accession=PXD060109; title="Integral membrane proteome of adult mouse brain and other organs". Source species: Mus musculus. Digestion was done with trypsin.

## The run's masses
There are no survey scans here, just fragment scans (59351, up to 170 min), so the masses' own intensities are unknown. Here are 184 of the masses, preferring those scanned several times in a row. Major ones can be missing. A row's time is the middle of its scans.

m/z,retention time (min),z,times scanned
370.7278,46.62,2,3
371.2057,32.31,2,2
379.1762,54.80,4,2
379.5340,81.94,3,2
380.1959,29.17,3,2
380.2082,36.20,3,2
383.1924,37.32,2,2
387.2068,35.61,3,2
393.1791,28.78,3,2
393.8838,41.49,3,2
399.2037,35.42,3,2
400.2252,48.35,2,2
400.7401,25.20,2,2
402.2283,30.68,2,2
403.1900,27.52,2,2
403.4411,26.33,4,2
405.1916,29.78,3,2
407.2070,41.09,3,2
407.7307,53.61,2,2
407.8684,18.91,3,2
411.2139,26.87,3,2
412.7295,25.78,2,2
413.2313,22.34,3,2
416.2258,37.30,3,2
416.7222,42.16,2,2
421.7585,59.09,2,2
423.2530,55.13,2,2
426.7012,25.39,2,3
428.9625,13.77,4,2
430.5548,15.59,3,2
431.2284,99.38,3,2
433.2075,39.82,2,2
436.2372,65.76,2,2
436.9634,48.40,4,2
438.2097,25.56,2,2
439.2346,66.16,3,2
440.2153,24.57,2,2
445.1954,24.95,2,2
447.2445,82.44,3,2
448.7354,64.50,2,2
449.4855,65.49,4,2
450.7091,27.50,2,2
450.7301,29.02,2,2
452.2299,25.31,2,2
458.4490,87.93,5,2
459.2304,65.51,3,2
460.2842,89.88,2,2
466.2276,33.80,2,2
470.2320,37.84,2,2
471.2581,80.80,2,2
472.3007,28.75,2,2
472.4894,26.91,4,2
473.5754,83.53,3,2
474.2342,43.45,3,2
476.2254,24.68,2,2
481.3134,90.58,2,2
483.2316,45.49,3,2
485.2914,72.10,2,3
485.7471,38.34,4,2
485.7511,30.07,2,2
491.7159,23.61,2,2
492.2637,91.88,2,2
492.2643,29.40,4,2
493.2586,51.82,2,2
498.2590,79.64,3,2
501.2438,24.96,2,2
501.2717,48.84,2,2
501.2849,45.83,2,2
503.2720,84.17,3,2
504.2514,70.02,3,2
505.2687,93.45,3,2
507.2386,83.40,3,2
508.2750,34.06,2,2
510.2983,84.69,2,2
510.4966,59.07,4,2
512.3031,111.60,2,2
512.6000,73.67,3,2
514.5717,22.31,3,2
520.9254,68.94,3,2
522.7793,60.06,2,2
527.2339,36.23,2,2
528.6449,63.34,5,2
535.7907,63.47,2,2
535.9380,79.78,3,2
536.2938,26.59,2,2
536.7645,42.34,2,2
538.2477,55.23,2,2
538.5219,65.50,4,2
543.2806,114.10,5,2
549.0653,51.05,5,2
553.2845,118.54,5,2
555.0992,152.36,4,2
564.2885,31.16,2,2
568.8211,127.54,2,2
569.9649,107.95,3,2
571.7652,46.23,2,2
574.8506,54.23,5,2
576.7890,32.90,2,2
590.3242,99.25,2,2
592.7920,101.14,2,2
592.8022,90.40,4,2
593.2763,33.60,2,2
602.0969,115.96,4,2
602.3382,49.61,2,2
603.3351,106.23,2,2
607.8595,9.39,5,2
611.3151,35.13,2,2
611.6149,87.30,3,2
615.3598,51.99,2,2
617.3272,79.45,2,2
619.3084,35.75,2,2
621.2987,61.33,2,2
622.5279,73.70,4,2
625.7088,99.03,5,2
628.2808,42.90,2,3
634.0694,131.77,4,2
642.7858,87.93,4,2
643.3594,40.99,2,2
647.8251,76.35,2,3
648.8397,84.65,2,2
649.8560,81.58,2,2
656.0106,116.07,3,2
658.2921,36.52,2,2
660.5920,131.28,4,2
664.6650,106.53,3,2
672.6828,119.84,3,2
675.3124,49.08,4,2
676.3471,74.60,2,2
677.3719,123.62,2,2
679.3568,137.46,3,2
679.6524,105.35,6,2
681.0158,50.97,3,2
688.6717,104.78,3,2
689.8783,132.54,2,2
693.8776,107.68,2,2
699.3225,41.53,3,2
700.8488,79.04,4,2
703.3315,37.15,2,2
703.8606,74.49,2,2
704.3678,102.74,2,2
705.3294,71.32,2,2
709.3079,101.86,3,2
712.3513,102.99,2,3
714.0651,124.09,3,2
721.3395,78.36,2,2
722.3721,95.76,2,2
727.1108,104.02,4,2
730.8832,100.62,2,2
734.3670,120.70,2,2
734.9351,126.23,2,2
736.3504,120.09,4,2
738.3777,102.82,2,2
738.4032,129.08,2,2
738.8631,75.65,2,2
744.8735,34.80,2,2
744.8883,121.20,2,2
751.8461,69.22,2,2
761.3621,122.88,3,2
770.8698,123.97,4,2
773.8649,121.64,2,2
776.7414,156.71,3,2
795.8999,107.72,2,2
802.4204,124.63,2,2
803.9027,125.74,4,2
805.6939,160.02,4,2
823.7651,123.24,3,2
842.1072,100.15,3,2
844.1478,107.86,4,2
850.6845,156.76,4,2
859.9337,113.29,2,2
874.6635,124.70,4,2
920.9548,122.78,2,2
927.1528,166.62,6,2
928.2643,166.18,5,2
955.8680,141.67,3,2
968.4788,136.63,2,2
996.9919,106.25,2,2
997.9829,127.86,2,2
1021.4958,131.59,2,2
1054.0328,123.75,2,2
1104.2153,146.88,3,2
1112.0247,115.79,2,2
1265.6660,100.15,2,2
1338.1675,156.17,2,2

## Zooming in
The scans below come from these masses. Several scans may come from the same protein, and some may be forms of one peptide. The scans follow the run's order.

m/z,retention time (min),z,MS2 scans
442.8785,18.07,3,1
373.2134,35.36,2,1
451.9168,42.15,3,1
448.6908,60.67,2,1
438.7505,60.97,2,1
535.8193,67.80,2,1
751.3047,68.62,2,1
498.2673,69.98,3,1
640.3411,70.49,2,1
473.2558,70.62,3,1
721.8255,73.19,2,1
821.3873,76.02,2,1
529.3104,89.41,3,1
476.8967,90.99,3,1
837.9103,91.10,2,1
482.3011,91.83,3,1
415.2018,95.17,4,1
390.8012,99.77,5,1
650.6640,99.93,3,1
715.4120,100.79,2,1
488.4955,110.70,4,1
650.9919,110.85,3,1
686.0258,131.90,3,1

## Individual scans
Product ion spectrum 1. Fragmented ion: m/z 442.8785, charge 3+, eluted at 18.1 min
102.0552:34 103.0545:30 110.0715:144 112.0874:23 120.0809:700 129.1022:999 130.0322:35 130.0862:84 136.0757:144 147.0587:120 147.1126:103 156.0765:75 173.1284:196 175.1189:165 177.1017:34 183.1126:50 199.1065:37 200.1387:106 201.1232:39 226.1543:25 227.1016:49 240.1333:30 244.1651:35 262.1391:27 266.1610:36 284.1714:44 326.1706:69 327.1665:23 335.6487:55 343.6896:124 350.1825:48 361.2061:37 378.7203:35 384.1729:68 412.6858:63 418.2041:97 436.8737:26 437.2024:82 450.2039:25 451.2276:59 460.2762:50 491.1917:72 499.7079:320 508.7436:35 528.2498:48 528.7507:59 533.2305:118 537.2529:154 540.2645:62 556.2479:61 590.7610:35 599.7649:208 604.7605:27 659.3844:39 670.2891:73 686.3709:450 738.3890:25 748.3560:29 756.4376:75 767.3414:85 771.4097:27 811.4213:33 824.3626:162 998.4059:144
Proposed sequence: no confident match

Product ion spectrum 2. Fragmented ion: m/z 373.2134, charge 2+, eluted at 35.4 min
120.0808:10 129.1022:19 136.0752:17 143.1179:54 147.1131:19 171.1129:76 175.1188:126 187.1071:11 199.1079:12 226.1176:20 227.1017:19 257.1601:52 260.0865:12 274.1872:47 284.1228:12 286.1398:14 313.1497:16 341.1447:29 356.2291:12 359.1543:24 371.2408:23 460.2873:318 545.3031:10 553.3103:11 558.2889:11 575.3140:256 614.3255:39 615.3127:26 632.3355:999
Proposed sequence: IGDSVVR - 0.98
From: Galectin-4 (Lgals4, Q8K419)
Labelled peaks: {"143.1179": "a2", "171.1129": "b2", "175.1188": "y1", "187.1071": "SV internal", "257.1601": "y2-NH3", "260.0865": "GDS internal", "274.1872": "y2", "286.1398": "b3", "356.2291": "y3-NH3", "359.1543": "GDSV internal", "460.2873": "y4", "558.2889": "y5-NH3", "575.3140": "y5", "614.3255": "y6-H2O", "615.3127": "y6-NH3", "632.3355": "y6"}

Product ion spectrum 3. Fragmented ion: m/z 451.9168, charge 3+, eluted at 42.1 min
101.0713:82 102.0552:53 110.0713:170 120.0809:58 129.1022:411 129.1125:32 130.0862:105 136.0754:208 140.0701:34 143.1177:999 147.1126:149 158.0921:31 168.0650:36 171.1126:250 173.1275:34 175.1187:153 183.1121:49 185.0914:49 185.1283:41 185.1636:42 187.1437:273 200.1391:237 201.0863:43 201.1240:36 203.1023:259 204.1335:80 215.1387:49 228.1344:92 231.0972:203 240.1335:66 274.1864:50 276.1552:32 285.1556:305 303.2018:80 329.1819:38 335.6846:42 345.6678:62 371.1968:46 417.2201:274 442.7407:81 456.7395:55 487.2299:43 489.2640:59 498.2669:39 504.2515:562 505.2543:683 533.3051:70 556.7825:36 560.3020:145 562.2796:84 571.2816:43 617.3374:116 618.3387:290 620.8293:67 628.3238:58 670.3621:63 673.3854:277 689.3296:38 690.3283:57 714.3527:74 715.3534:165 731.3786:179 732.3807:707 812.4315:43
Proposed sequence: LGGGLGPELLDQGK - 0.99
From: Cadherin-like and PC-esterase domain containing 1 (Cped1, S4R2A1)
Labelled peaks: {"101.0713": "immonium Q", "102.0552": "immonium E", "129.1022": "y1-H2O", "130.0862": "y1-NH3", "143.1177": "a2", "147.1126": "y1", "171.1126": "b2", "200.1391": "a3", "204.1335": "y2", "228.1344": "b3", "285.1556": "b4", "560.3020": "y5", "620.8293": "y13²⁺", "673.3854": "y6"}

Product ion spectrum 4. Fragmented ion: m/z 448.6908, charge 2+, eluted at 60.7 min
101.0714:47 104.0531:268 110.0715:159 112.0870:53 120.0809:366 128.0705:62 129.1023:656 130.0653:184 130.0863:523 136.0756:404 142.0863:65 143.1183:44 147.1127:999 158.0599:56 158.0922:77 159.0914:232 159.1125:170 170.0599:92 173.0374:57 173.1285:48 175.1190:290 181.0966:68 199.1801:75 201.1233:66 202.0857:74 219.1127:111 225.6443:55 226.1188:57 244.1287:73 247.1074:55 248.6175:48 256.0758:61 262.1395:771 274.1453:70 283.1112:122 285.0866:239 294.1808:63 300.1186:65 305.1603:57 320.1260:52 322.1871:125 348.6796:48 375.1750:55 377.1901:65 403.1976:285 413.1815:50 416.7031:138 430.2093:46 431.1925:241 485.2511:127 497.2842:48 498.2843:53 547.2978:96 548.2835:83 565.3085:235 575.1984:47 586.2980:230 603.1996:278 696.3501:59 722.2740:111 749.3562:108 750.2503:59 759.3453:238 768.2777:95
Proposed sequence: C[Pyro-carbamidomethyl]GMDRFK - 0.90
From: Galectin-4 (Lgals4, Q8K419) (or a close relative)
Labelled peaks: {"104.0531": "immonium M", "112.0870": "immonium R-NH3", "120.0809": "immonium F", "129.1023": "y1-H2O", "130.0863": "y1-NH3", "147.1127": "y1", "173.0374": "a2", "294.1808": "y2", "348.6796": "y5²⁺", "377.1901": "y6²⁺", "547.2978": "y4-H2O", "548.2835": "y4-NH3", "565.3085": "y4", "603.1996": "b5", "696.3501": "y5"}

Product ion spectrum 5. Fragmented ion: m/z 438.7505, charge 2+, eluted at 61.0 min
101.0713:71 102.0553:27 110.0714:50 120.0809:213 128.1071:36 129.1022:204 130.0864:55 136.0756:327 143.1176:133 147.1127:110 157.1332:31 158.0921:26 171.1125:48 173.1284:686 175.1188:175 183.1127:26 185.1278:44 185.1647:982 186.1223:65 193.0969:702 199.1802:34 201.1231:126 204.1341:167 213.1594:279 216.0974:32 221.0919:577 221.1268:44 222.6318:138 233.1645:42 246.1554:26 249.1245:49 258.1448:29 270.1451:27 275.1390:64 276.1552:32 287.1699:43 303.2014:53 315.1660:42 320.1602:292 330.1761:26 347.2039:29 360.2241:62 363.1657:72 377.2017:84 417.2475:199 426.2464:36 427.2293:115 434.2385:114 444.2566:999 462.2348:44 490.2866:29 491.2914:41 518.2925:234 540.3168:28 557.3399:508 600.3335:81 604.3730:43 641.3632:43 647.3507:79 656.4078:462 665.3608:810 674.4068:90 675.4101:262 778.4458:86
Proposed sequence: GYVLPTAR - 0.99
From: Galectin-4 (Lgals4, Q8K419)
Labelled peaks: {"136.0756": "immonium Y", "158.0921": "y1-NH3", "175.1188": "y1", "193.0969": "a2", "221.0919": "b2", "222.6318": "y4²⁺", "246.1554": "y2", "270.1451": "PTA internal", "320.1602": "b3", "330.1761": "y3-NH3", "347.2039": "y3", "426.2464": "y4-H2O", "427.2293": "y4-NH3", "444.2566": "y4", "540.3168": "y5-NH3", "557.3399": "y5", "656.4078": "y6"}
Probable second peptide in the scan: VIFTGGVGK [z=2] - y1 147.1127, y2 204.1341, b2 213.1594, y3 303.2014, y4 360.2241, y5 417.2475, y6 518.2925, y7 665.3608, y8 778.4458

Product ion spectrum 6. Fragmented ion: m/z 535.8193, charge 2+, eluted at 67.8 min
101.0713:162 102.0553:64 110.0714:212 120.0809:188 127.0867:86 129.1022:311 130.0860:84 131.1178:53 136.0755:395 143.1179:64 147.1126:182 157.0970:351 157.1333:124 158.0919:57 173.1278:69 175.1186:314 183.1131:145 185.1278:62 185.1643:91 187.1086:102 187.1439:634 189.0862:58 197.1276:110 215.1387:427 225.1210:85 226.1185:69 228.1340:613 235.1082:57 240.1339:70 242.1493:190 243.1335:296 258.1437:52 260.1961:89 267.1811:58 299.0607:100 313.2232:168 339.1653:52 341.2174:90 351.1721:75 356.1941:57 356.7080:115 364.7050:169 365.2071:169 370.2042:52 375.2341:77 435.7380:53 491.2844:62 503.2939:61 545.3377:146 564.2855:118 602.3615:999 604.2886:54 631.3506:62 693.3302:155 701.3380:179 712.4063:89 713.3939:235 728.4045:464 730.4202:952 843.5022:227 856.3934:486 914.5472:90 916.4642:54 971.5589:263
Proposed sequence: VGALQGGLTVR - 0.99
From: Galectin-4 (Lgals4, Q8K419)
Labelled peaks: {"101.0713": "immonium Q", "129.1022": "a2", "157.0970": "b2", "157.1333": "AL-CO internal", "158.0919": "y1-NH3", "175.1186": "y1", "185.1278": "AL internal", "187.1439": "LT-CO internal", "197.1276": "LT-H2O internal", "215.1387": "LT internal", "228.1340": "b3", "242.1493": "LQ internal", "313.2232": "a4", "341.2174": "b4", "356.1941": "LQGG internal", "356.7080": "y7-H2O²⁺", "375.2341": "y3", "545.3377": "y5", "602.3615": "y6", "712.4063": "y7-H2O", "713.3939": "y7-NH3", "730.4202": "y7", "843.5022": "y8", "914.5472": "y9", "971.5589": "y10"}

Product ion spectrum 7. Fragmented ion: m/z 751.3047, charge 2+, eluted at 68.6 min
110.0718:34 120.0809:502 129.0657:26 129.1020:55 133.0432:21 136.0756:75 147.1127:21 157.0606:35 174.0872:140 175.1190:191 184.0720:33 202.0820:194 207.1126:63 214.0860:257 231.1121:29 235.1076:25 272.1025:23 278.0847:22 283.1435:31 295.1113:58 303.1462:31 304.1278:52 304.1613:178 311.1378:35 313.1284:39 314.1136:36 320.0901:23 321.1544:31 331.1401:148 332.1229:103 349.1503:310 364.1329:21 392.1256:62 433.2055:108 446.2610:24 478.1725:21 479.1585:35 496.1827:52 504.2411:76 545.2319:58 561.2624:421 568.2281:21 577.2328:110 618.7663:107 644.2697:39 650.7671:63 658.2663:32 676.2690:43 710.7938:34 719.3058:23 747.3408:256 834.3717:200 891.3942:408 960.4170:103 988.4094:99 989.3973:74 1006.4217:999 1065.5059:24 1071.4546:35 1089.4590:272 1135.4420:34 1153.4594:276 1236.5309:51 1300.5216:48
Proposed sequence: NSFM[Oxidation]N[Deamidated]GSWGAEER - 0.99
From: Galectin-4 (Lgals4, Q8K419)
Labelled peaks: {"120.0809": "immonium F", "129.0657": "GA internal", "174.0872": "a2", "175.1190": "y1", "184.0720": "b2-H2O", "202.0820": "b2", "207.1126": "SF-CO internal", "235.1076": "SF internal", "295.1113": "FM[Oxidation] internal", "304.1613": "y2", "320.0901": "M[Oxidation]N[Deamidated]G internal", "321.1544": "a3", "331.1401": "b3-H2O", "332.1229": "b3-NH3", "349.1503": "b3", "433.2055": "y3", "478.1725": "b4-H2O", "479.1585": "b4-NH3", "496.1827": "b4", "504.2411": "y4", "545.2319": "y10-CH4SO²⁺", "561.2624": "y5", "568.2281": "y10-H2O²⁺", "577.2328": "y10²⁺", "618.7663": "y11-CH4SO²⁺", "650.7671": "y11²⁺", "719.3058": "precursor-CH4SO²⁺", "747.3408": "y6", "834.3717": "y7", "891.3942": "y8", "988.4094": "y9-H2O", "989.3973": "y9-NH3", "1006.4217": "y9", "1089.4590": "y10-CH4SO", "1135.4420": "y10-H2O", "1153.4594": "y10", "1236.5309": "y11-CH4SO", "1300.5216": "y11"}

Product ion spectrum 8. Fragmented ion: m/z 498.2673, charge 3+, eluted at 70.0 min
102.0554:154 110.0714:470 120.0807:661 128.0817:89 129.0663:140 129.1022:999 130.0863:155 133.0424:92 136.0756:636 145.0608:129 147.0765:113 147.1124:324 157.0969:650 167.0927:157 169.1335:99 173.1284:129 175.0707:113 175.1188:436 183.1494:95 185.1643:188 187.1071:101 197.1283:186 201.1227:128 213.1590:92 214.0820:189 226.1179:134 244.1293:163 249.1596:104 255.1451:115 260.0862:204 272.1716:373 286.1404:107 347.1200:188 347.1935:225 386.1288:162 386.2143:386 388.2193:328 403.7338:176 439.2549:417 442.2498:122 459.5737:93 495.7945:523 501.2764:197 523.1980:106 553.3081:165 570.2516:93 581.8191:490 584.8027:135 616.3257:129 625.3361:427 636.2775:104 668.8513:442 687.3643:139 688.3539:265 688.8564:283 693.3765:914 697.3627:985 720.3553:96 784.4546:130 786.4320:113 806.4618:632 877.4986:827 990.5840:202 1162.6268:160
Proposed sequence: VGSSGDIALH[Carbamidomethyl]LNPR - 0.75
From: Galectin-4 (Lgals4, Q8K419), if the peptide is right
Labelled peaks: {"110.0714": "immonium H", "129.1022": "a2", "145.0608": "GS internal", "147.0765": "SS-CO internal", "157.0969": "b2", "175.0707": "SS internal", "175.1188": "y1", "226.1179": "b3-H2O", "244.1293": "b3", "255.1451": "y2-NH3", "260.0862": "SGD internal", "272.1716": "y2", "286.1404": "GDI internal", "347.1200": "SSGD internal", "347.1935": "y5²⁺", "386.2143": "y3", "403.7338": "y6²⁺", "439.2549": "y7²⁺", "495.7945": "y8²⁺", "553.3081": "y9²⁺", "581.8191": "y10²⁺", "616.3257": "y11-H2O²⁺", "625.3361": "y11²⁺", "668.8513": "y12²⁺", "688.3539": "y13-H2O²⁺", "688.8564": "y13-H2O²⁺ M+1", "693.3765": "y5", "697.3627": "y13²⁺", "806.4618": "y6", "877.4986": "y7", "990.5840": "y8", "1162.6268": "y10"}

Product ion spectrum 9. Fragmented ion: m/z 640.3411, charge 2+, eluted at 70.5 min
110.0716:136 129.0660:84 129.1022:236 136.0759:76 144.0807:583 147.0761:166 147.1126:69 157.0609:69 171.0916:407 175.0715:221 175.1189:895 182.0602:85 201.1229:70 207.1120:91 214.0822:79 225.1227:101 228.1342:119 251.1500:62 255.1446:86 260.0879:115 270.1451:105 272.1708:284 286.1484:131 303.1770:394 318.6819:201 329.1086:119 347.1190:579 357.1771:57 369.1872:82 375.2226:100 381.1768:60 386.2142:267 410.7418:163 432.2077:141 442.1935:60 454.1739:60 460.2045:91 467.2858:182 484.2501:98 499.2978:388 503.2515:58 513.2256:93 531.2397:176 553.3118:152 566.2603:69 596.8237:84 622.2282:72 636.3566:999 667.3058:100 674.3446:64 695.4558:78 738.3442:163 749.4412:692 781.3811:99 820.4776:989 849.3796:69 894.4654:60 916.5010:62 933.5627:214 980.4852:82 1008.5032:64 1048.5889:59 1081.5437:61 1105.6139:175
Proposed sequence: SSGDIALHLNPR - 0.99
From: Galectin-4 (Lgals4, Q8K419)
Labelled peaks: {"110.0716": "immonium H", "147.0761": "a2", "157.0609": "b2-H2O", "175.0715": "b2", "175.1189": "y1", "214.0822": "b3-H2O", "228.1342": "LN internal", "251.1500": "LH internal", "255.1446": "y2-NH3", "260.0879": "SGD internal", "272.1708": "y2", "329.1086": "b4-H2O", "347.1190": "b4", "357.1771": "GDIA internal", "369.1872": "y3-NH3", "375.2226": "y6²⁺", "386.2142": "y3", "410.7418": "y7²⁺", "432.2077": "a5", "442.1935": "b5-H2O", "460.2045": "b5", "467.2858": "y8²⁺", "499.2978": "y4", "513.2256": "b6-H2O", "531.2397": "b6", "553.3118": "y10²⁺", "596.8237": "y11²⁺", "636.3566": "y5", "749.4412": "y6", "781.3811": "b8", "820.4776": "y7", "894.4654": "b9", "933.5627": "y8", "1008.5032": "b10", "1048.5889": "y9", "1105.6139": "y10"}

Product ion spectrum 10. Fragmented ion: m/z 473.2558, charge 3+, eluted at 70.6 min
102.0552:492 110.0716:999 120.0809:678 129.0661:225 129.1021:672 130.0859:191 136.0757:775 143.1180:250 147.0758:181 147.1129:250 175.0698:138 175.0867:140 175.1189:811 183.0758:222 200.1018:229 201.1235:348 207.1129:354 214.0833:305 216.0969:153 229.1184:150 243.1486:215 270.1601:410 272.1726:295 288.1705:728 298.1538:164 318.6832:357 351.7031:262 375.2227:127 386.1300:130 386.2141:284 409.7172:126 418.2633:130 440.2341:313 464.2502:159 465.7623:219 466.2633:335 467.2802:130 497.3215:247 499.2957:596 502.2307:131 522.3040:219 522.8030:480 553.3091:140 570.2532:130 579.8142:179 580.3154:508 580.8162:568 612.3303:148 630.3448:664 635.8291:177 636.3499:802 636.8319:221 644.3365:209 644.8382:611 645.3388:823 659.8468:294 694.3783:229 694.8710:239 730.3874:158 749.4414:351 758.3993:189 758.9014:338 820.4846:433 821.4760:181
Proposed sequence: VGS[Dehydrated]SGDIALHLNPR - 0.40; VGSS[Dehydrated]GDIALHLNPR - 0.40; VGSSGD[Dehydrated]IALHLNPR - 0.05
From: Galectin-4 (Lgals4, Q8K419)
Labelled peaks (top candidate): {"110.0716": "immonium H", "129.1021": "a2", "175.1189": "y1", "214.0833": "GS[Dehydrated]S internal", "272.1726": "y2", "318.6832": "y5²⁺", "375.2227": "y6²⁺", "386.2141": "y3", "440.2341": "y13³⁺", "467.2802": "y8²⁺", "499.2957": "y4", "553.3091": "y10²⁺", "636.3499": "y5", "659.8468": "y13²⁺", "749.4414": "y6", "820.4846": "y7"}

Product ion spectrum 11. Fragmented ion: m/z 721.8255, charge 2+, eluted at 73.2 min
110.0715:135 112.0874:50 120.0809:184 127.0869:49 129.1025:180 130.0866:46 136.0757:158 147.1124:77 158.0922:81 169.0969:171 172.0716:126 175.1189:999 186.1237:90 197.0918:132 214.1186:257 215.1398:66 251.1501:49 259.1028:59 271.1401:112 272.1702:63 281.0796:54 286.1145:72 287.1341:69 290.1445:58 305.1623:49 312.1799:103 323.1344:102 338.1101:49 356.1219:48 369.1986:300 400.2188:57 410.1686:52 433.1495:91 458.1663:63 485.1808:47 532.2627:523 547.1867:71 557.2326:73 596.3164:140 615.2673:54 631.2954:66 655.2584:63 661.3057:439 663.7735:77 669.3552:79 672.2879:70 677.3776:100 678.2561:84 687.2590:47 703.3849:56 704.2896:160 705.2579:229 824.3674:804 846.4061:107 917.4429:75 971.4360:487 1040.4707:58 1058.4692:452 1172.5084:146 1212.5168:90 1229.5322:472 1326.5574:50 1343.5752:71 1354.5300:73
Proposed sequence: VNGNSFYEYGHR - 0.99
From: Galectin-4 (Lgals4, Q8K419)
Labelled peaks: {"110.0715": "immonium H", "112.0874": "immonium R-NH3", "120.0809": "immonium F", "136.0757": "immonium Y", "158.0922": "y1-NH3", "172.0716": "NG internal", "175.1189": "y1", "186.1237": "a2", "197.0918": "b2-NH3", "214.1186": "b2", "259.1028": "GNS internal", "271.1401": "b3", "286.1145": "NGN internal", "312.1799": "y2", "369.1986": "y3", "532.2627": "y4", "615.2673": "y10²⁺", "661.3057": "y5", "663.7735": "y11-NH3²⁺", "672.2879": "y11²⁺", "824.3674": "y6", "971.4360": "y7", "1058.4692": "y8", "1172.5084": "y9", "1212.5168": "y10-NH3", "1229.5322": "y10", "1326.5574": "y11-NH3", "1343.5752": "y11"}

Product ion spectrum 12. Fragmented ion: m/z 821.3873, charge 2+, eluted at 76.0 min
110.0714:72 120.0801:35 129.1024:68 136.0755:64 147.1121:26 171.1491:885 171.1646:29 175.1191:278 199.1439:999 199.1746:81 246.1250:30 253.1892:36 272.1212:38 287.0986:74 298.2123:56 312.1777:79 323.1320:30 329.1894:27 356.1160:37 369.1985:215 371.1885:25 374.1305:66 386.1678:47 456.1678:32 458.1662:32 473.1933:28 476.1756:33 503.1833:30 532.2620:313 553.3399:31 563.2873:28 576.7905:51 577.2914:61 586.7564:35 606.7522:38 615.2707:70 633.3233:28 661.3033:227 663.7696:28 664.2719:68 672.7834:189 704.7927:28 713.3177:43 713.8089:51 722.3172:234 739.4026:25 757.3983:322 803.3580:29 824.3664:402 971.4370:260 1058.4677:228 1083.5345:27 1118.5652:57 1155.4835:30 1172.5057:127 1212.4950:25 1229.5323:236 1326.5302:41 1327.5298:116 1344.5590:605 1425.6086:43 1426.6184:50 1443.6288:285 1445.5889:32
Against scan 11, this peptide measures about 199.12 Da heavier. The peaks in common include that scan's y4, y5, y6, y7, y8, y9, y10 and y10²⁺.
Proposed sequence: VVVN[Deamidated]GNSFYEYGHR - 0.99
From: Galectin-4 (Lgals4, Q8K419)
Labelled peaks: {"110.0714": "immonium H", "120.0801": "immonium F", "136.0755": "immonium Y", "171.1491": "a2", "175.1191": "y1", "199.1439": "b2", "287.0986": "N[Deamidated]GN internal", "298.2123": "b3", "312.1777": "y2", "369.1985": "y3", "374.1305": "N[Deamidated]GNS internal", "386.1678": "VN[Deamidated]GN internal", "532.2620": "y4", "586.7564": "y9²⁺", "606.7522": "y10-NH3²⁺", "615.2707": "y10²⁺", "661.3033": "y5", "664.2719": "y11-NH3²⁺", "672.7834": "y11²⁺", "713.3177": "y12-H2O²⁺", "713.8089": "y12-NH3²⁺", "722.3172": "y12²⁺", "824.3664": "y6", "971.4370": "y7", "1058.4677": "y8", "1155.4835": "y9-NH3", "1172.5057": "y9", "1212.4950": "y10-NH3", "1229.5323": "y10", "1327.5298": "y11-NH3", "1344.5590": "y11", "1425.6086": "y12-H2O", "1426.6184": "y12-H2O M+1", "1443.6288": "y12"}

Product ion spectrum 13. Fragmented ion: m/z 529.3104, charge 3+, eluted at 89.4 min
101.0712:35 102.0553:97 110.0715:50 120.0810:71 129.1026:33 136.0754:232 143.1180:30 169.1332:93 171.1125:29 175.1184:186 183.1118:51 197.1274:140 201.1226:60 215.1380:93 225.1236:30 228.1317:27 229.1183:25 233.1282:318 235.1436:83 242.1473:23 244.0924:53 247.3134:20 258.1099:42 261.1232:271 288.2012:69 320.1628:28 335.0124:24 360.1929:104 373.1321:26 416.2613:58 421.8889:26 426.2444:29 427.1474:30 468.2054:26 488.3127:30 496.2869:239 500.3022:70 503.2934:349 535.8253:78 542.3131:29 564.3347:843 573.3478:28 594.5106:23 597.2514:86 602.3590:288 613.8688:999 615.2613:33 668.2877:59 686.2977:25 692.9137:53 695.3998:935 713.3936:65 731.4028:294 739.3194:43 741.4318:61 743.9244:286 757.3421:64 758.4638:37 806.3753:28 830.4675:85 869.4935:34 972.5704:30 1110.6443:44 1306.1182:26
Proposed sequence: VPYVGALQGGLTVRR - 0.99
From: Galectin-4 (Lgals4, Q8K419)
Labelled peaks: {"101.0712": "immonium Q", "136.0754": "immonium Y", "143.1180": "GL-CO internal", "169.1332": "a2", "171.1125": "GL internal", "175.1184": "y1", "183.1118": "TV-H2O internal", "197.1274": "b2", "201.1226": "TV internal", "215.1380": "LT internal", "228.1317": "VGA internal", "233.1282": "PY-CO internal", "242.1473": "LQ internal", "261.1232": "PY internal", "360.1929": "b3", "496.2869": "y14³⁺", "500.3022": "y9²⁺", "535.8253": "y10²⁺", "564.3347": "y11²⁺", "613.8688": "y12²⁺", "695.3998": "y13²⁺", "741.4318": "y7-NH3", "743.9244": "y14²⁺", "758.4638": "y7", "869.4935": "y8-NH3", "1110.6443": "y11-NH3"}
Probable second peptide in the scan: EIDQEAAVEVSQLR [z=3] - y2 288.2012, y3 416.2613, y4 503.2934, y5 602.3590, b5 615.2613, b6 686.2977, y6 731.4028, y7 830.4675

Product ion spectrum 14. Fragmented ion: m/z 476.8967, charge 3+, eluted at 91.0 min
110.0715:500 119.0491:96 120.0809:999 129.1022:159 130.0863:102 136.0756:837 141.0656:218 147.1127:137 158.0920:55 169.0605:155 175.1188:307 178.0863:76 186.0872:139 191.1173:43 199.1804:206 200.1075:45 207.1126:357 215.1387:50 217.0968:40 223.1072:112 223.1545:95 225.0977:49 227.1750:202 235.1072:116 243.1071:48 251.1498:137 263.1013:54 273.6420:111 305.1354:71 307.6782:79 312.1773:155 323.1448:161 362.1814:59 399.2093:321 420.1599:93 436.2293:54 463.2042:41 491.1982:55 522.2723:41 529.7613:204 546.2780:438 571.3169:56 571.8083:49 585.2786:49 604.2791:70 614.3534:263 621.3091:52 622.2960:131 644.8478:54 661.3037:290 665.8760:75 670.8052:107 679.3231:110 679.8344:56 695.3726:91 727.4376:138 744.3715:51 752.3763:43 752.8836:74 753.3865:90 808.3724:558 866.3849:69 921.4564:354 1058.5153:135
Proposed sequence: ANGQHLFDFSHR - 0.99
From: Galectin-4 (Lgals4, Q8K419)
Labelled peaks: {"110.0715": "immonium H", "120.0809": "immonium F", "158.0920": "a2", "169.0605": "b2-NH3", "175.1188": "y1", "186.0872": "b2", "200.1075": "y3²⁺", "207.1126": "FS-CO internal", "217.0968": "FS-H2O internal", "223.1545": "HL-CO internal", "225.0977": "b3-H2O", "235.1072": "FS internal", "243.1071": "b3", "251.1498": "HL internal", "263.1013": "FD internal", "273.6420": "y4²⁺", "312.1773": "y2", "323.1448": "GQH internal", "399.2093": "y3", "436.2293": "GQHL internal", "491.1982": "b5-NH3", "529.7613": "y8²⁺", "546.2780": "y4", "585.2786": "y9-NH3²⁺", "604.2791": "b6-NH3", "621.3091": "b6", "622.2960": "y10²⁺", "661.3037": "y5", "670.8052": "y11-NH3²⁺", "679.3231": "y11²⁺", "808.3724": "y6", "866.3849": "b8-NH3", "921.4564": "y7", "1058.5153": "y8"}

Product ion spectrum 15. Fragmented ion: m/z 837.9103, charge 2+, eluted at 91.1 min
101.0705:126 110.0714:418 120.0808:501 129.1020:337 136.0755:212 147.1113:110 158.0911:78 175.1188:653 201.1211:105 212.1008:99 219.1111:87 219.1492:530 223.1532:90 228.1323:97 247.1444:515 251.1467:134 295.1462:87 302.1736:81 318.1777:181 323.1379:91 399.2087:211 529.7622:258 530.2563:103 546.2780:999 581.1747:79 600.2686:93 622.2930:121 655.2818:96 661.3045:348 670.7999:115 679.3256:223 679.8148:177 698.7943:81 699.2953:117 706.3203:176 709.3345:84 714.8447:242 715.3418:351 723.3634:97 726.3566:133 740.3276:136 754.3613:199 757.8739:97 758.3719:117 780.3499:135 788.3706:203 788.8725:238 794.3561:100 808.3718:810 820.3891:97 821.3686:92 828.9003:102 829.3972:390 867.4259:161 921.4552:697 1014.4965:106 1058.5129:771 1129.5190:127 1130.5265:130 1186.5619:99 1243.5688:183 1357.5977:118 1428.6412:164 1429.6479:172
Relative to scan 14, the neutral mass is about 246.14 Da heavier. Shared peaks include scan 14's y4, y5, y6, y7, y8, y8²⁺, y10²⁺ and y11²⁺.
Proposed sequence: VFANGQHLFDFSHR - 0.99
From: Galectin-4 (Lgals4, Q8K419)
Labelled peaks: {"101.0705": "immonium Q", "110.0714": "immonium H", "120.0808": "immonium F", "158.0911": "y1-NH3", "175.1188": "y1", "219.1111": "FA internal", "219.1492": "a2", "247.1444": "b2", "295.1462": "y2-NH3", "318.1777": "b3", "399.2087": "y3", "529.7622": "y8²⁺", "546.2780": "y4", "600.2686": "b6-NH3", "622.2930": "y10²⁺", "661.3045": "y5", "670.7999": "y11-NH3²⁺", "679.3256": "y11²⁺", "706.3203": "y12-NH3²⁺", "714.8447": "y12²⁺", "715.3418": "y12²⁺ M+1", "754.3613": "b7", "788.3706": "y13²⁺", "788.8725": "y13²⁺ M+1", "808.3718": "y6", "828.9003": "precursor-H2O²⁺", "829.3972": "precursor-NH3²⁺", "921.4552": "y7", "1014.4965": "b9", "1058.5129": "y8", "1186.5619": "y9"}

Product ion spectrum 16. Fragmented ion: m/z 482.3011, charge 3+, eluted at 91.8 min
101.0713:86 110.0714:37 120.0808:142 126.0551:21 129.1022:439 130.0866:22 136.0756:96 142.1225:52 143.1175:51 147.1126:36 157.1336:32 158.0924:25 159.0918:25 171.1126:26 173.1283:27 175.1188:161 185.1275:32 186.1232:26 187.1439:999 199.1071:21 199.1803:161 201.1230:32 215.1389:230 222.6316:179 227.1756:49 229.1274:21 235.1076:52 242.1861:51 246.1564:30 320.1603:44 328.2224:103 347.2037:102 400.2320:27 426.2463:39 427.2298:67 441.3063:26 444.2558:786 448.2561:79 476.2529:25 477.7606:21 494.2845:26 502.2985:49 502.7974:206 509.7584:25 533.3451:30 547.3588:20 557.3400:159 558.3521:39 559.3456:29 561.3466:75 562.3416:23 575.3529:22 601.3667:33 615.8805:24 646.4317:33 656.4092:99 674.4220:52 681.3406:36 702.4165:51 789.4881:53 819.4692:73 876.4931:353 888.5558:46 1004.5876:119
Relative to scan 5, the neutral mass is about 568.40 Da heavier. Shared peaks include scan 5's y1, y2, y3, y4, y4²⁺, y5 and y6. Moved by the same mass: scan 5's b2 to 789.4881 (b7 here), b3 to 888.5558 (b8 here).
Proposed sequence: TIIIKGYVLPTAR - 0.99
From: Galectin-4 (Lgals4, Q8K419)
Labelled peaks: {"136.0756": "immonium Y", "158.0924": "y1-NH3", "171.1126": "PT-CO internal", "175.1188": "y1", "186.1232": "KG internal", "187.1439": "a2", "199.1071": "PT internal", "199.1803": "II-CO internal", "215.1389": "b2", "222.6316": "y4²⁺", "227.1756": "II internal", "229.1274": "y2-NH3", "242.1861": "IK internal", "246.1564": "y2", "320.1603": "GYV internal", "328.2224": "b3", "347.2037": "y3", "426.2463": "y4-H2O", "427.2298": "y4-NH3", "441.3063": "b4", "444.2558": "y4", "448.2561": "KGYV internal", "494.2845": "y9-NH3²⁺", "502.7974": "y9²⁺", "557.3400": "y5", "615.8805": "y11²⁺", "656.4092": "y6", "789.4881": "b7", "819.4692": "y7", "876.4931": "y8", "888.5558": "b8", "1004.5876": "y9"}

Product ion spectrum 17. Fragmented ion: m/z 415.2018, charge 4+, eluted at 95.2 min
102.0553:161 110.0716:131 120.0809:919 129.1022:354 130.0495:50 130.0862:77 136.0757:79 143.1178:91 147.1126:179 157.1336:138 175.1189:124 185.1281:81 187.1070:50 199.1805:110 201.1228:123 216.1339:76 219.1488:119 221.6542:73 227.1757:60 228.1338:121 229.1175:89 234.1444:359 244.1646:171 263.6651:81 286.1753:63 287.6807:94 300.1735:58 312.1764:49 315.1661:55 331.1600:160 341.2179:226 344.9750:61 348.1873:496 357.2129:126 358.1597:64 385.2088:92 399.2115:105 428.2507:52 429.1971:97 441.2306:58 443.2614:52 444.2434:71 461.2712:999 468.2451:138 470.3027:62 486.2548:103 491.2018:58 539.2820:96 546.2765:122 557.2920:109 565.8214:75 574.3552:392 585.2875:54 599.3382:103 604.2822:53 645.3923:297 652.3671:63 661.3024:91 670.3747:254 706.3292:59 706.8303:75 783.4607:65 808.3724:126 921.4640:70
Proposed sequence: VFAN[Ammonia-loss]GQHLFDFSHR - 0.40; VFANGQ[Ammonia-loss]HLFDFSHR - 0.30
From: Galectin-4 (Lgals4, Q8K419), if the peptide is right
Labelled peaks (top candidate): {"110.0716": "immonium H", "120.0809": "immonium F", "175.1189": "y1", "219.1488": "a2", "300.1735": "b3-H2O", "312.1764": "y2", "331.1600": "y5²⁺", "399.2115": "y3", "546.2765": "y4", "585.2875": "y9-NH3²⁺", "661.3024": "y5", "706.3292": "y12²⁺", "706.8303": "y12²⁺ M+1", "808.3724": "y6", "921.4640": "y7"}

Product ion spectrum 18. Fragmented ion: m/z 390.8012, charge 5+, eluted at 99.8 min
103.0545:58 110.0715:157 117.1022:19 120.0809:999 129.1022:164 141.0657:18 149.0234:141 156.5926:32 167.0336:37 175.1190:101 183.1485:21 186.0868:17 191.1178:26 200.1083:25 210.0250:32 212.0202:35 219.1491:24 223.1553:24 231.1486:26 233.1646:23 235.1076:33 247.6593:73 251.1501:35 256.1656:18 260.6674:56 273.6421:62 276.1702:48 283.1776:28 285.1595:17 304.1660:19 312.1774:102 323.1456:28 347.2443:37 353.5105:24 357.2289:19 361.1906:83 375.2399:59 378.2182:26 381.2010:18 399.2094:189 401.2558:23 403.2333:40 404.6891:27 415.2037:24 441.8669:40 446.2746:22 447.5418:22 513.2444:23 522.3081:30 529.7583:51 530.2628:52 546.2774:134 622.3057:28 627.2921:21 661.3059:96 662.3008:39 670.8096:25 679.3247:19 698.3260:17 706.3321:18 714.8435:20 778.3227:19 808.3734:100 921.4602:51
Compared with scan 15, the neutral mass is about 275.16 Da heavier. Recurring here: that scan's y4, y5, y6, y7, y8²⁺, y10²⁺, y11²⁺ and y12²⁺. Moved by the same mass: that scan's b2 to 522.3081 (b4 here).
Proposed sequence: FKVFANGQHLFDFSHR - 0.99
From: Galectin-4 (Lgals4, Q8K419)
Labelled peaks: {"110.0715": "immonium H", "120.0809": "immonium F", "156.5926": "y2²⁺", "175.1190": "y1", "186.0868": "AN internal", "200.1083": "y3²⁺", "223.1553": "HL-CO internal", "235.1076": "FS internal", "251.1501": "HL internal", "273.6421": "y4²⁺", "276.1702": "b2", "312.1774": "y2", "323.1456": "GQH internal", "347.2443": "a3", "353.5105": "y8³⁺", "357.2289": "b3-H2O", "375.2399": "b3", "381.2010": "y3-H2O", "399.2094": "y3", "404.6891": "y6²⁺", "415.2037": "y10³⁺", "446.2746": "KVFA internal", "513.2444": "HLFD internal", "522.3081": "b4", "529.7583": "y8²⁺", "530.2628": "y8²⁺ M+1", "546.2774": "y4", "622.3057": "y10²⁺", "661.3059": "y5", "670.8096": "y11-NH3²⁺", "679.3247": "y11²⁺", "706.3321": "y12-NH3²⁺", "714.8435": "y12²⁺", "808.3734": "y6", "921.4602": "y7"}

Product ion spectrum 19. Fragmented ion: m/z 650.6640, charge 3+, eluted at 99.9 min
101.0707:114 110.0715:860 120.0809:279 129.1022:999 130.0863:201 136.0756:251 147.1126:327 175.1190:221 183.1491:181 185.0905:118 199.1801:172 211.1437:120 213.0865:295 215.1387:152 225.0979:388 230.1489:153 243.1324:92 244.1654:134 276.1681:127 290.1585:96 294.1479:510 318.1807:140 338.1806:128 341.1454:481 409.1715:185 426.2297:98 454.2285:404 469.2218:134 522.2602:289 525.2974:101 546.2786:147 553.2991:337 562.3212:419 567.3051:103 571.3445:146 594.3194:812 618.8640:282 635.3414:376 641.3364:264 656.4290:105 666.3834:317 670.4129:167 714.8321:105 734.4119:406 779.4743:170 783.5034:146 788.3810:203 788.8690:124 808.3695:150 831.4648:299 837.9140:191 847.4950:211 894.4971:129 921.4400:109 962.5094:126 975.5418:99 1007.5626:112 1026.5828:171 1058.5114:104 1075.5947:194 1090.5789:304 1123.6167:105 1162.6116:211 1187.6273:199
The same neutral mass as scan 18, in a different charge state and at about the same time. Shared peaks include scan 18's b2, y1, y4, y6, y7 and y12²⁺.
Proposed sequence: FKVFANGQHLFDFSHR - 0.99
From: Galectin-4 (Lgals4, Q8K419)
Labelled peaks: {"101.0707": "immonium Q", "110.0715": "immonium H", "120.0809": "immonium F", "175.1190": "y1", "276.1681": "b2", "546.2786": "y4", "714.8321": "y12²⁺", "788.3810": "y13²⁺", "808.3695": "y6", "837.9140": "y14²⁺", "921.4400": "y7", "1058.5114": "y8"}
Probable second peptide in the scan: IPDQLVILDM[Oxidation]K [z=2] - y1 147.1126, b2 211.1437, y2 294.1479, y3 409.1715, b4 454.2285, y4 522.2602, y5 635.3414, b6 666.3834, y6 734.4119, y7 847.4950, y9 1090.5789, y10 1187.6273

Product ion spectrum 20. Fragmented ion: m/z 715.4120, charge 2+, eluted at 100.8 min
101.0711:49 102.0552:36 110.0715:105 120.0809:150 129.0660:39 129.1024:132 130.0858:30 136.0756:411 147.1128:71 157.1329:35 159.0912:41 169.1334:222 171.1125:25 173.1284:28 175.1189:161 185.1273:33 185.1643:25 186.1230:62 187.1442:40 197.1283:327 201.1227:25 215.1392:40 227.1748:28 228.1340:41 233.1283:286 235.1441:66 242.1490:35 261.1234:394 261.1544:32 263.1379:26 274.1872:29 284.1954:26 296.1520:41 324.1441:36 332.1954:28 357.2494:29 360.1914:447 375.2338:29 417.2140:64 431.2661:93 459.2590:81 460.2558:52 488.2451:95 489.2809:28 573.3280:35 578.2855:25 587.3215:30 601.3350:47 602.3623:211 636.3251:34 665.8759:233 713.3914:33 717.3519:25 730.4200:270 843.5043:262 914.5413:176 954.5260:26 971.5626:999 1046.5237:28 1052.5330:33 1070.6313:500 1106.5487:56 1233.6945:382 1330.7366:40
Compared with scan 13, this peptide measures about 156.10 Da lighter. Shared peaks include scan 13's b2, b3 and y1. Shifted by that mass, divided by the ion's charge: that scan's y7 to 602.3623 (y6 here), y14²⁺ to 665.8759 (y13²⁺ here).
Proposed sequence: VPYVGALQGGLTVR - 0.99
From: Galectin-4 (Lgals4, Q8K419)
Labelled peaks: {"101.0711": "immonium Q", "129.0660": "GA internal", "136.0756": "immonium Y", "157.1329": "AL-CO internal", "169.1334": "a2", "171.1125": "GL internal", "173.1284": "TV-CO internal", "175.1189": "y1", "185.1273": "AL internal", "187.1442": "LT-CO internal", "197.1283": "b2", "201.1227": "TV internal", "215.1392": "LT internal", "228.1340": "VGA internal", "233.1283": "PY-CO internal", "235.1441": "YV-CO internal", "242.1490": "LQ internal", "261.1234": "PY internal", "263.1379": "YV internal", "274.1872": "y2", "332.1954": "a3", "360.1914": "b3", "375.2338": "y3", "417.2140": "PYVG internal", "431.2661": "a4", "459.2590": "b4", "587.3215": "b6", "601.3350": "PYVGAL internal", "602.3623": "y6", "665.8759": "y13²⁺", "713.3914": "y7-NH3", "730.4200": "y7", "843.5043": "y8", "914.5413": "y9", "971.5626": "y10", "1070.6313": "y11", "1233.6945": "y12", "1330.7366": "y13"}

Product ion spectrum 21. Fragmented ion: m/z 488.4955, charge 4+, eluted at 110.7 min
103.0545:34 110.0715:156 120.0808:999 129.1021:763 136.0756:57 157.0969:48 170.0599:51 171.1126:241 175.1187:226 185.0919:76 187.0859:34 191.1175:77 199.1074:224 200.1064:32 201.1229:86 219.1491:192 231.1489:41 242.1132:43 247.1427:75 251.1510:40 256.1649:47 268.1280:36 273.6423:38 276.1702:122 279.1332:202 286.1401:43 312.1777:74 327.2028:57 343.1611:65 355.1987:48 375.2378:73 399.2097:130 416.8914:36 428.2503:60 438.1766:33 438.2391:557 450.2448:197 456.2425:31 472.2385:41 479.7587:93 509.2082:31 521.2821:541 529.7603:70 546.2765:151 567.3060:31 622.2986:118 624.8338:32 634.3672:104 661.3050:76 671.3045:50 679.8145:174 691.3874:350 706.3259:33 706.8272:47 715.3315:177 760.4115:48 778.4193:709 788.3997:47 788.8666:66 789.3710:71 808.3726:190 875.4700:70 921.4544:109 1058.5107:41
Against scan 19, this peptide measures about 0.98 Da heavier. The peaks in common include that scan's b2, y1, y4, y6, y7 and y8. Moved by the same mass, divided by the ion's charge: that scan's y12²⁺ to 715.3315, y13²⁺ to 788.8666.
Proposed sequence: FKVFAN[Deamidated]GQHLFDFSHR - 0.98
From: Galectin-4 (Lgals4, Q8K419)
Labelled peaks: {"110.0715": "immonium H", "120.0808": "immonium F", "175.1187": "y1", "200.1064": "y3²⁺", "273.6423": "y4²⁺", "276.1702": "b2", "312.1777": "y2", "375.2378": "b3", "399.2097": "y3", "529.7603": "y8²⁺", "546.2765": "y4", "622.2986": "y10²⁺", "661.3050": "y5", "671.3045": "y11-NH3²⁺", "679.8145": "y11²⁺", "706.3259": "y12-H2O²⁺", "706.8272": "y12-H2O²⁺ M+1", "715.3315": "y12²⁺", "788.8666": "y13²⁺", "789.3710": "y13²⁺ M+1", "808.3726": "y6", "921.4544": "y7", "1058.5107": "y8"}

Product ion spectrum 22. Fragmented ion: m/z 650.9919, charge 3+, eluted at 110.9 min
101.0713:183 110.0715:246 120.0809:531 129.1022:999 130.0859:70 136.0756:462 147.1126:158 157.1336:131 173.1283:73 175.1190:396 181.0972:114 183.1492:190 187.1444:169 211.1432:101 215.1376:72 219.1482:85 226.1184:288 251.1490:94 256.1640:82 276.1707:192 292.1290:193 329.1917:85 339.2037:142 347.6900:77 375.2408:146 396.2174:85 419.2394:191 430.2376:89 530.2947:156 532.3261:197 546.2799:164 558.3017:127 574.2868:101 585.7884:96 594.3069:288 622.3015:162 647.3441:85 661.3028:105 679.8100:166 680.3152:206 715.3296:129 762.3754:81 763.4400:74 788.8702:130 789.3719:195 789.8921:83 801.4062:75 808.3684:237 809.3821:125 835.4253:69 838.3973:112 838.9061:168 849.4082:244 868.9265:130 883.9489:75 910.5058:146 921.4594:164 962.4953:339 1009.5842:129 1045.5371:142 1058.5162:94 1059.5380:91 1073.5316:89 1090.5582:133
The same neutral mass as scan 21, in a different charge state and at about the same time. The peaks in common include scan 21's y5, y6, y7, y8, y10²⁺, y11²⁺, y12²⁺ and y13²⁺.
Proposed sequence: FKVFAN[Deamidated]GQHLFDFSHR - 0.98
From: Galectin-4 (Lgals4, Q8K419)
Labelled peaks: {"101.0713": "immonium Q", "110.0715": "immonium H", "120.0809": "immonium F", "175.1190": "y1", "276.1707": "b2", "375.2408": "b3", "546.2799": "y4", "622.3015": "y10²⁺", "661.3028": "y5", "679.8100": "y11²⁺", "680.3152": "y11²⁺ M+1", "715.3296": "y12²⁺", "788.8702": "y13²⁺", "789.3719": "y13²⁺ M+1", "808.3684": "y6", "838.3973": "y14²⁺", "838.9061": "y14²⁺ M+1", "921.4594": "y7", "1058.5162": "y8"}

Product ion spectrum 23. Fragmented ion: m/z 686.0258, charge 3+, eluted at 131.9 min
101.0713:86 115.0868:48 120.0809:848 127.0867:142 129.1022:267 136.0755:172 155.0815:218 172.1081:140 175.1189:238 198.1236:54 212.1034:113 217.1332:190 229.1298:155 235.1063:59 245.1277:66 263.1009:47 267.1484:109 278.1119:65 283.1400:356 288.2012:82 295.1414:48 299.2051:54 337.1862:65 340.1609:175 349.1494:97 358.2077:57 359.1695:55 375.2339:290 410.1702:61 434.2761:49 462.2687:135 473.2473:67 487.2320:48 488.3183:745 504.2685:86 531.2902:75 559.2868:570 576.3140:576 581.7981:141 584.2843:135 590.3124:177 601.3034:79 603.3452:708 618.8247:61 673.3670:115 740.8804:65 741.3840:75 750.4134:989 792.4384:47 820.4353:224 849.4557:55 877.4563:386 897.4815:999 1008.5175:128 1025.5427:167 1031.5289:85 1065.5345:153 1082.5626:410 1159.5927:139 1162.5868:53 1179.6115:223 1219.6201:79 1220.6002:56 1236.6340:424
Proposed sequence: KVAYNPFGPGQFFDLSIR - 0.99
From: Galectin-4 (Lgals4, Q8K419)
Labelled peaks: {"101.0713": "immonium Q", "120.0809": "immonium F", "127.0867": "GP-CO internal", "136.0755": "immonium Y", "155.0815": "GP internal", "175.1189": "y1", "212.1034": "NP internal", "217.1332": "PF-CO internal", "235.1063": "AY internal", "245.1277": "PF internal", "263.1009": "FD internal", "267.1484": "FF-CO internal", "278.1119": "YN internal", "283.1400": "PGQ internal", "288.2012": "y2", "295.1414": "FF internal", "299.2051": "b3", "337.1862": "b6²⁺", "340.1609": "GPGQ internal", "349.1494": "AYN internal", "358.2077": "y3-NH3", "359.1695": "NPF internal", "375.2339": "y3", "410.1702": "FFD internal", "434.2761": "a4", "462.2687": "b4", "488.3183": "y4", "504.2685": "y8-H2O²⁺", "559.2868": "b5-NH3", "576.3140": "b5", "581.7981": "y10-NH3²⁺", "584.2843": "PFGPGQ internal", "590.3124": "y10²⁺", "603.3452": "y5", "618.8247": "y11²⁺", "673.3670": "b6", "740.8804": "y13²⁺", "741.3840": "y13²⁺ M+1", "750.4134": "y6", "792.4384": "a7", "820.4353": "b7", "849.4557": "a8", "877.4563": "b8", "897.4815": "y7", "1008.5175": "y8-NH3", "1025.5427": "y8", "1031.5289": "b10", "1065.5345": "y9-NH3", "1082.5626": "y9", "1159.5927": "b11", "1162.5868": "y10-NH3", "1179.6115": "y10", "1219.6201": "y11-NH3", "1236.6340": "y11"}

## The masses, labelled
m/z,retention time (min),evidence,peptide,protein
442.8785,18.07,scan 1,unknown,-
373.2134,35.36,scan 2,IGDSVVR,Lgals4
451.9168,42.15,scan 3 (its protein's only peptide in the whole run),LGGGLGPELLDQGK,Cped1 (rests on one peptide)
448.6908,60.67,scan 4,C[Pyro-carbamidomethyl]GMDRFK,Lgals4 (or a close relative)
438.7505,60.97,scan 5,GYVLPTAR,Lgals4
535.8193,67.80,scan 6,VGALQGGLTVR,Lgals4
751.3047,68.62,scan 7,NSFM[Oxidation]N[Deamidated]GSWGAEER,Lgals4
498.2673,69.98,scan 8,VGSSGDIALH[Carbamidomethyl]LNPR (uncertain),"Lgals4, if the peptide is right"
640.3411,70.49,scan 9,SSGDIALHLNPR,Lgals4
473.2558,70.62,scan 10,VGS[Dehydrated]SGDIALHLNPR (site uncertain),Lgals4
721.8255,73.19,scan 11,VNGNSFYEYGHR,Lgals4
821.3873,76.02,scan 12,VVVN[Deamidated]GNSFYEYGHR,Lgals4
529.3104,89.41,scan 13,VPYVGALQGGLTVRR,Lgals4
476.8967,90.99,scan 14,ANGQHLFDFSHR,Lgals4
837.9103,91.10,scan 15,VFANGQHLFDFSHR,Lgals4
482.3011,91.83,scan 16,TIIIKGYVLPTAR,Lgals4
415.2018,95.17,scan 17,VFAN[Ammonia-loss]GQHLFDFSHR (only a guess),"Lgals4, if the peptide is right"
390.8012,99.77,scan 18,FKVFANGQHLFDFSHR,Lgals4
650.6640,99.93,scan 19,FKVFANGQHLFDFSHR,Lgals4
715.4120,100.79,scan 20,VPYVGALQGGLTVR,Lgals4
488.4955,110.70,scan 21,FKVFAN[Deamidated]GQHLFDFSHR,Lgals4
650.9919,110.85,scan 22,FKVFAN[Deamidated]GQHLFDFSHR,Lgals4
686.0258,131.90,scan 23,KVAYNPFGPGQFFDLSIR,Lgals4

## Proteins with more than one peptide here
- Scans 2, 4, 5, 6, 7, 9, 10, 11, 12, 13, 14, 15, 16, 18, 19, 20, 21, 22 and 23: 16 peptides of Galectin-4 (Lgals4, Q8K419). These scans cover residues 114-127, 196-223 and 231-303 of its 326 residues. 1 of the peptides could also come from a close relative. Scans 8 and 17 may belong here too.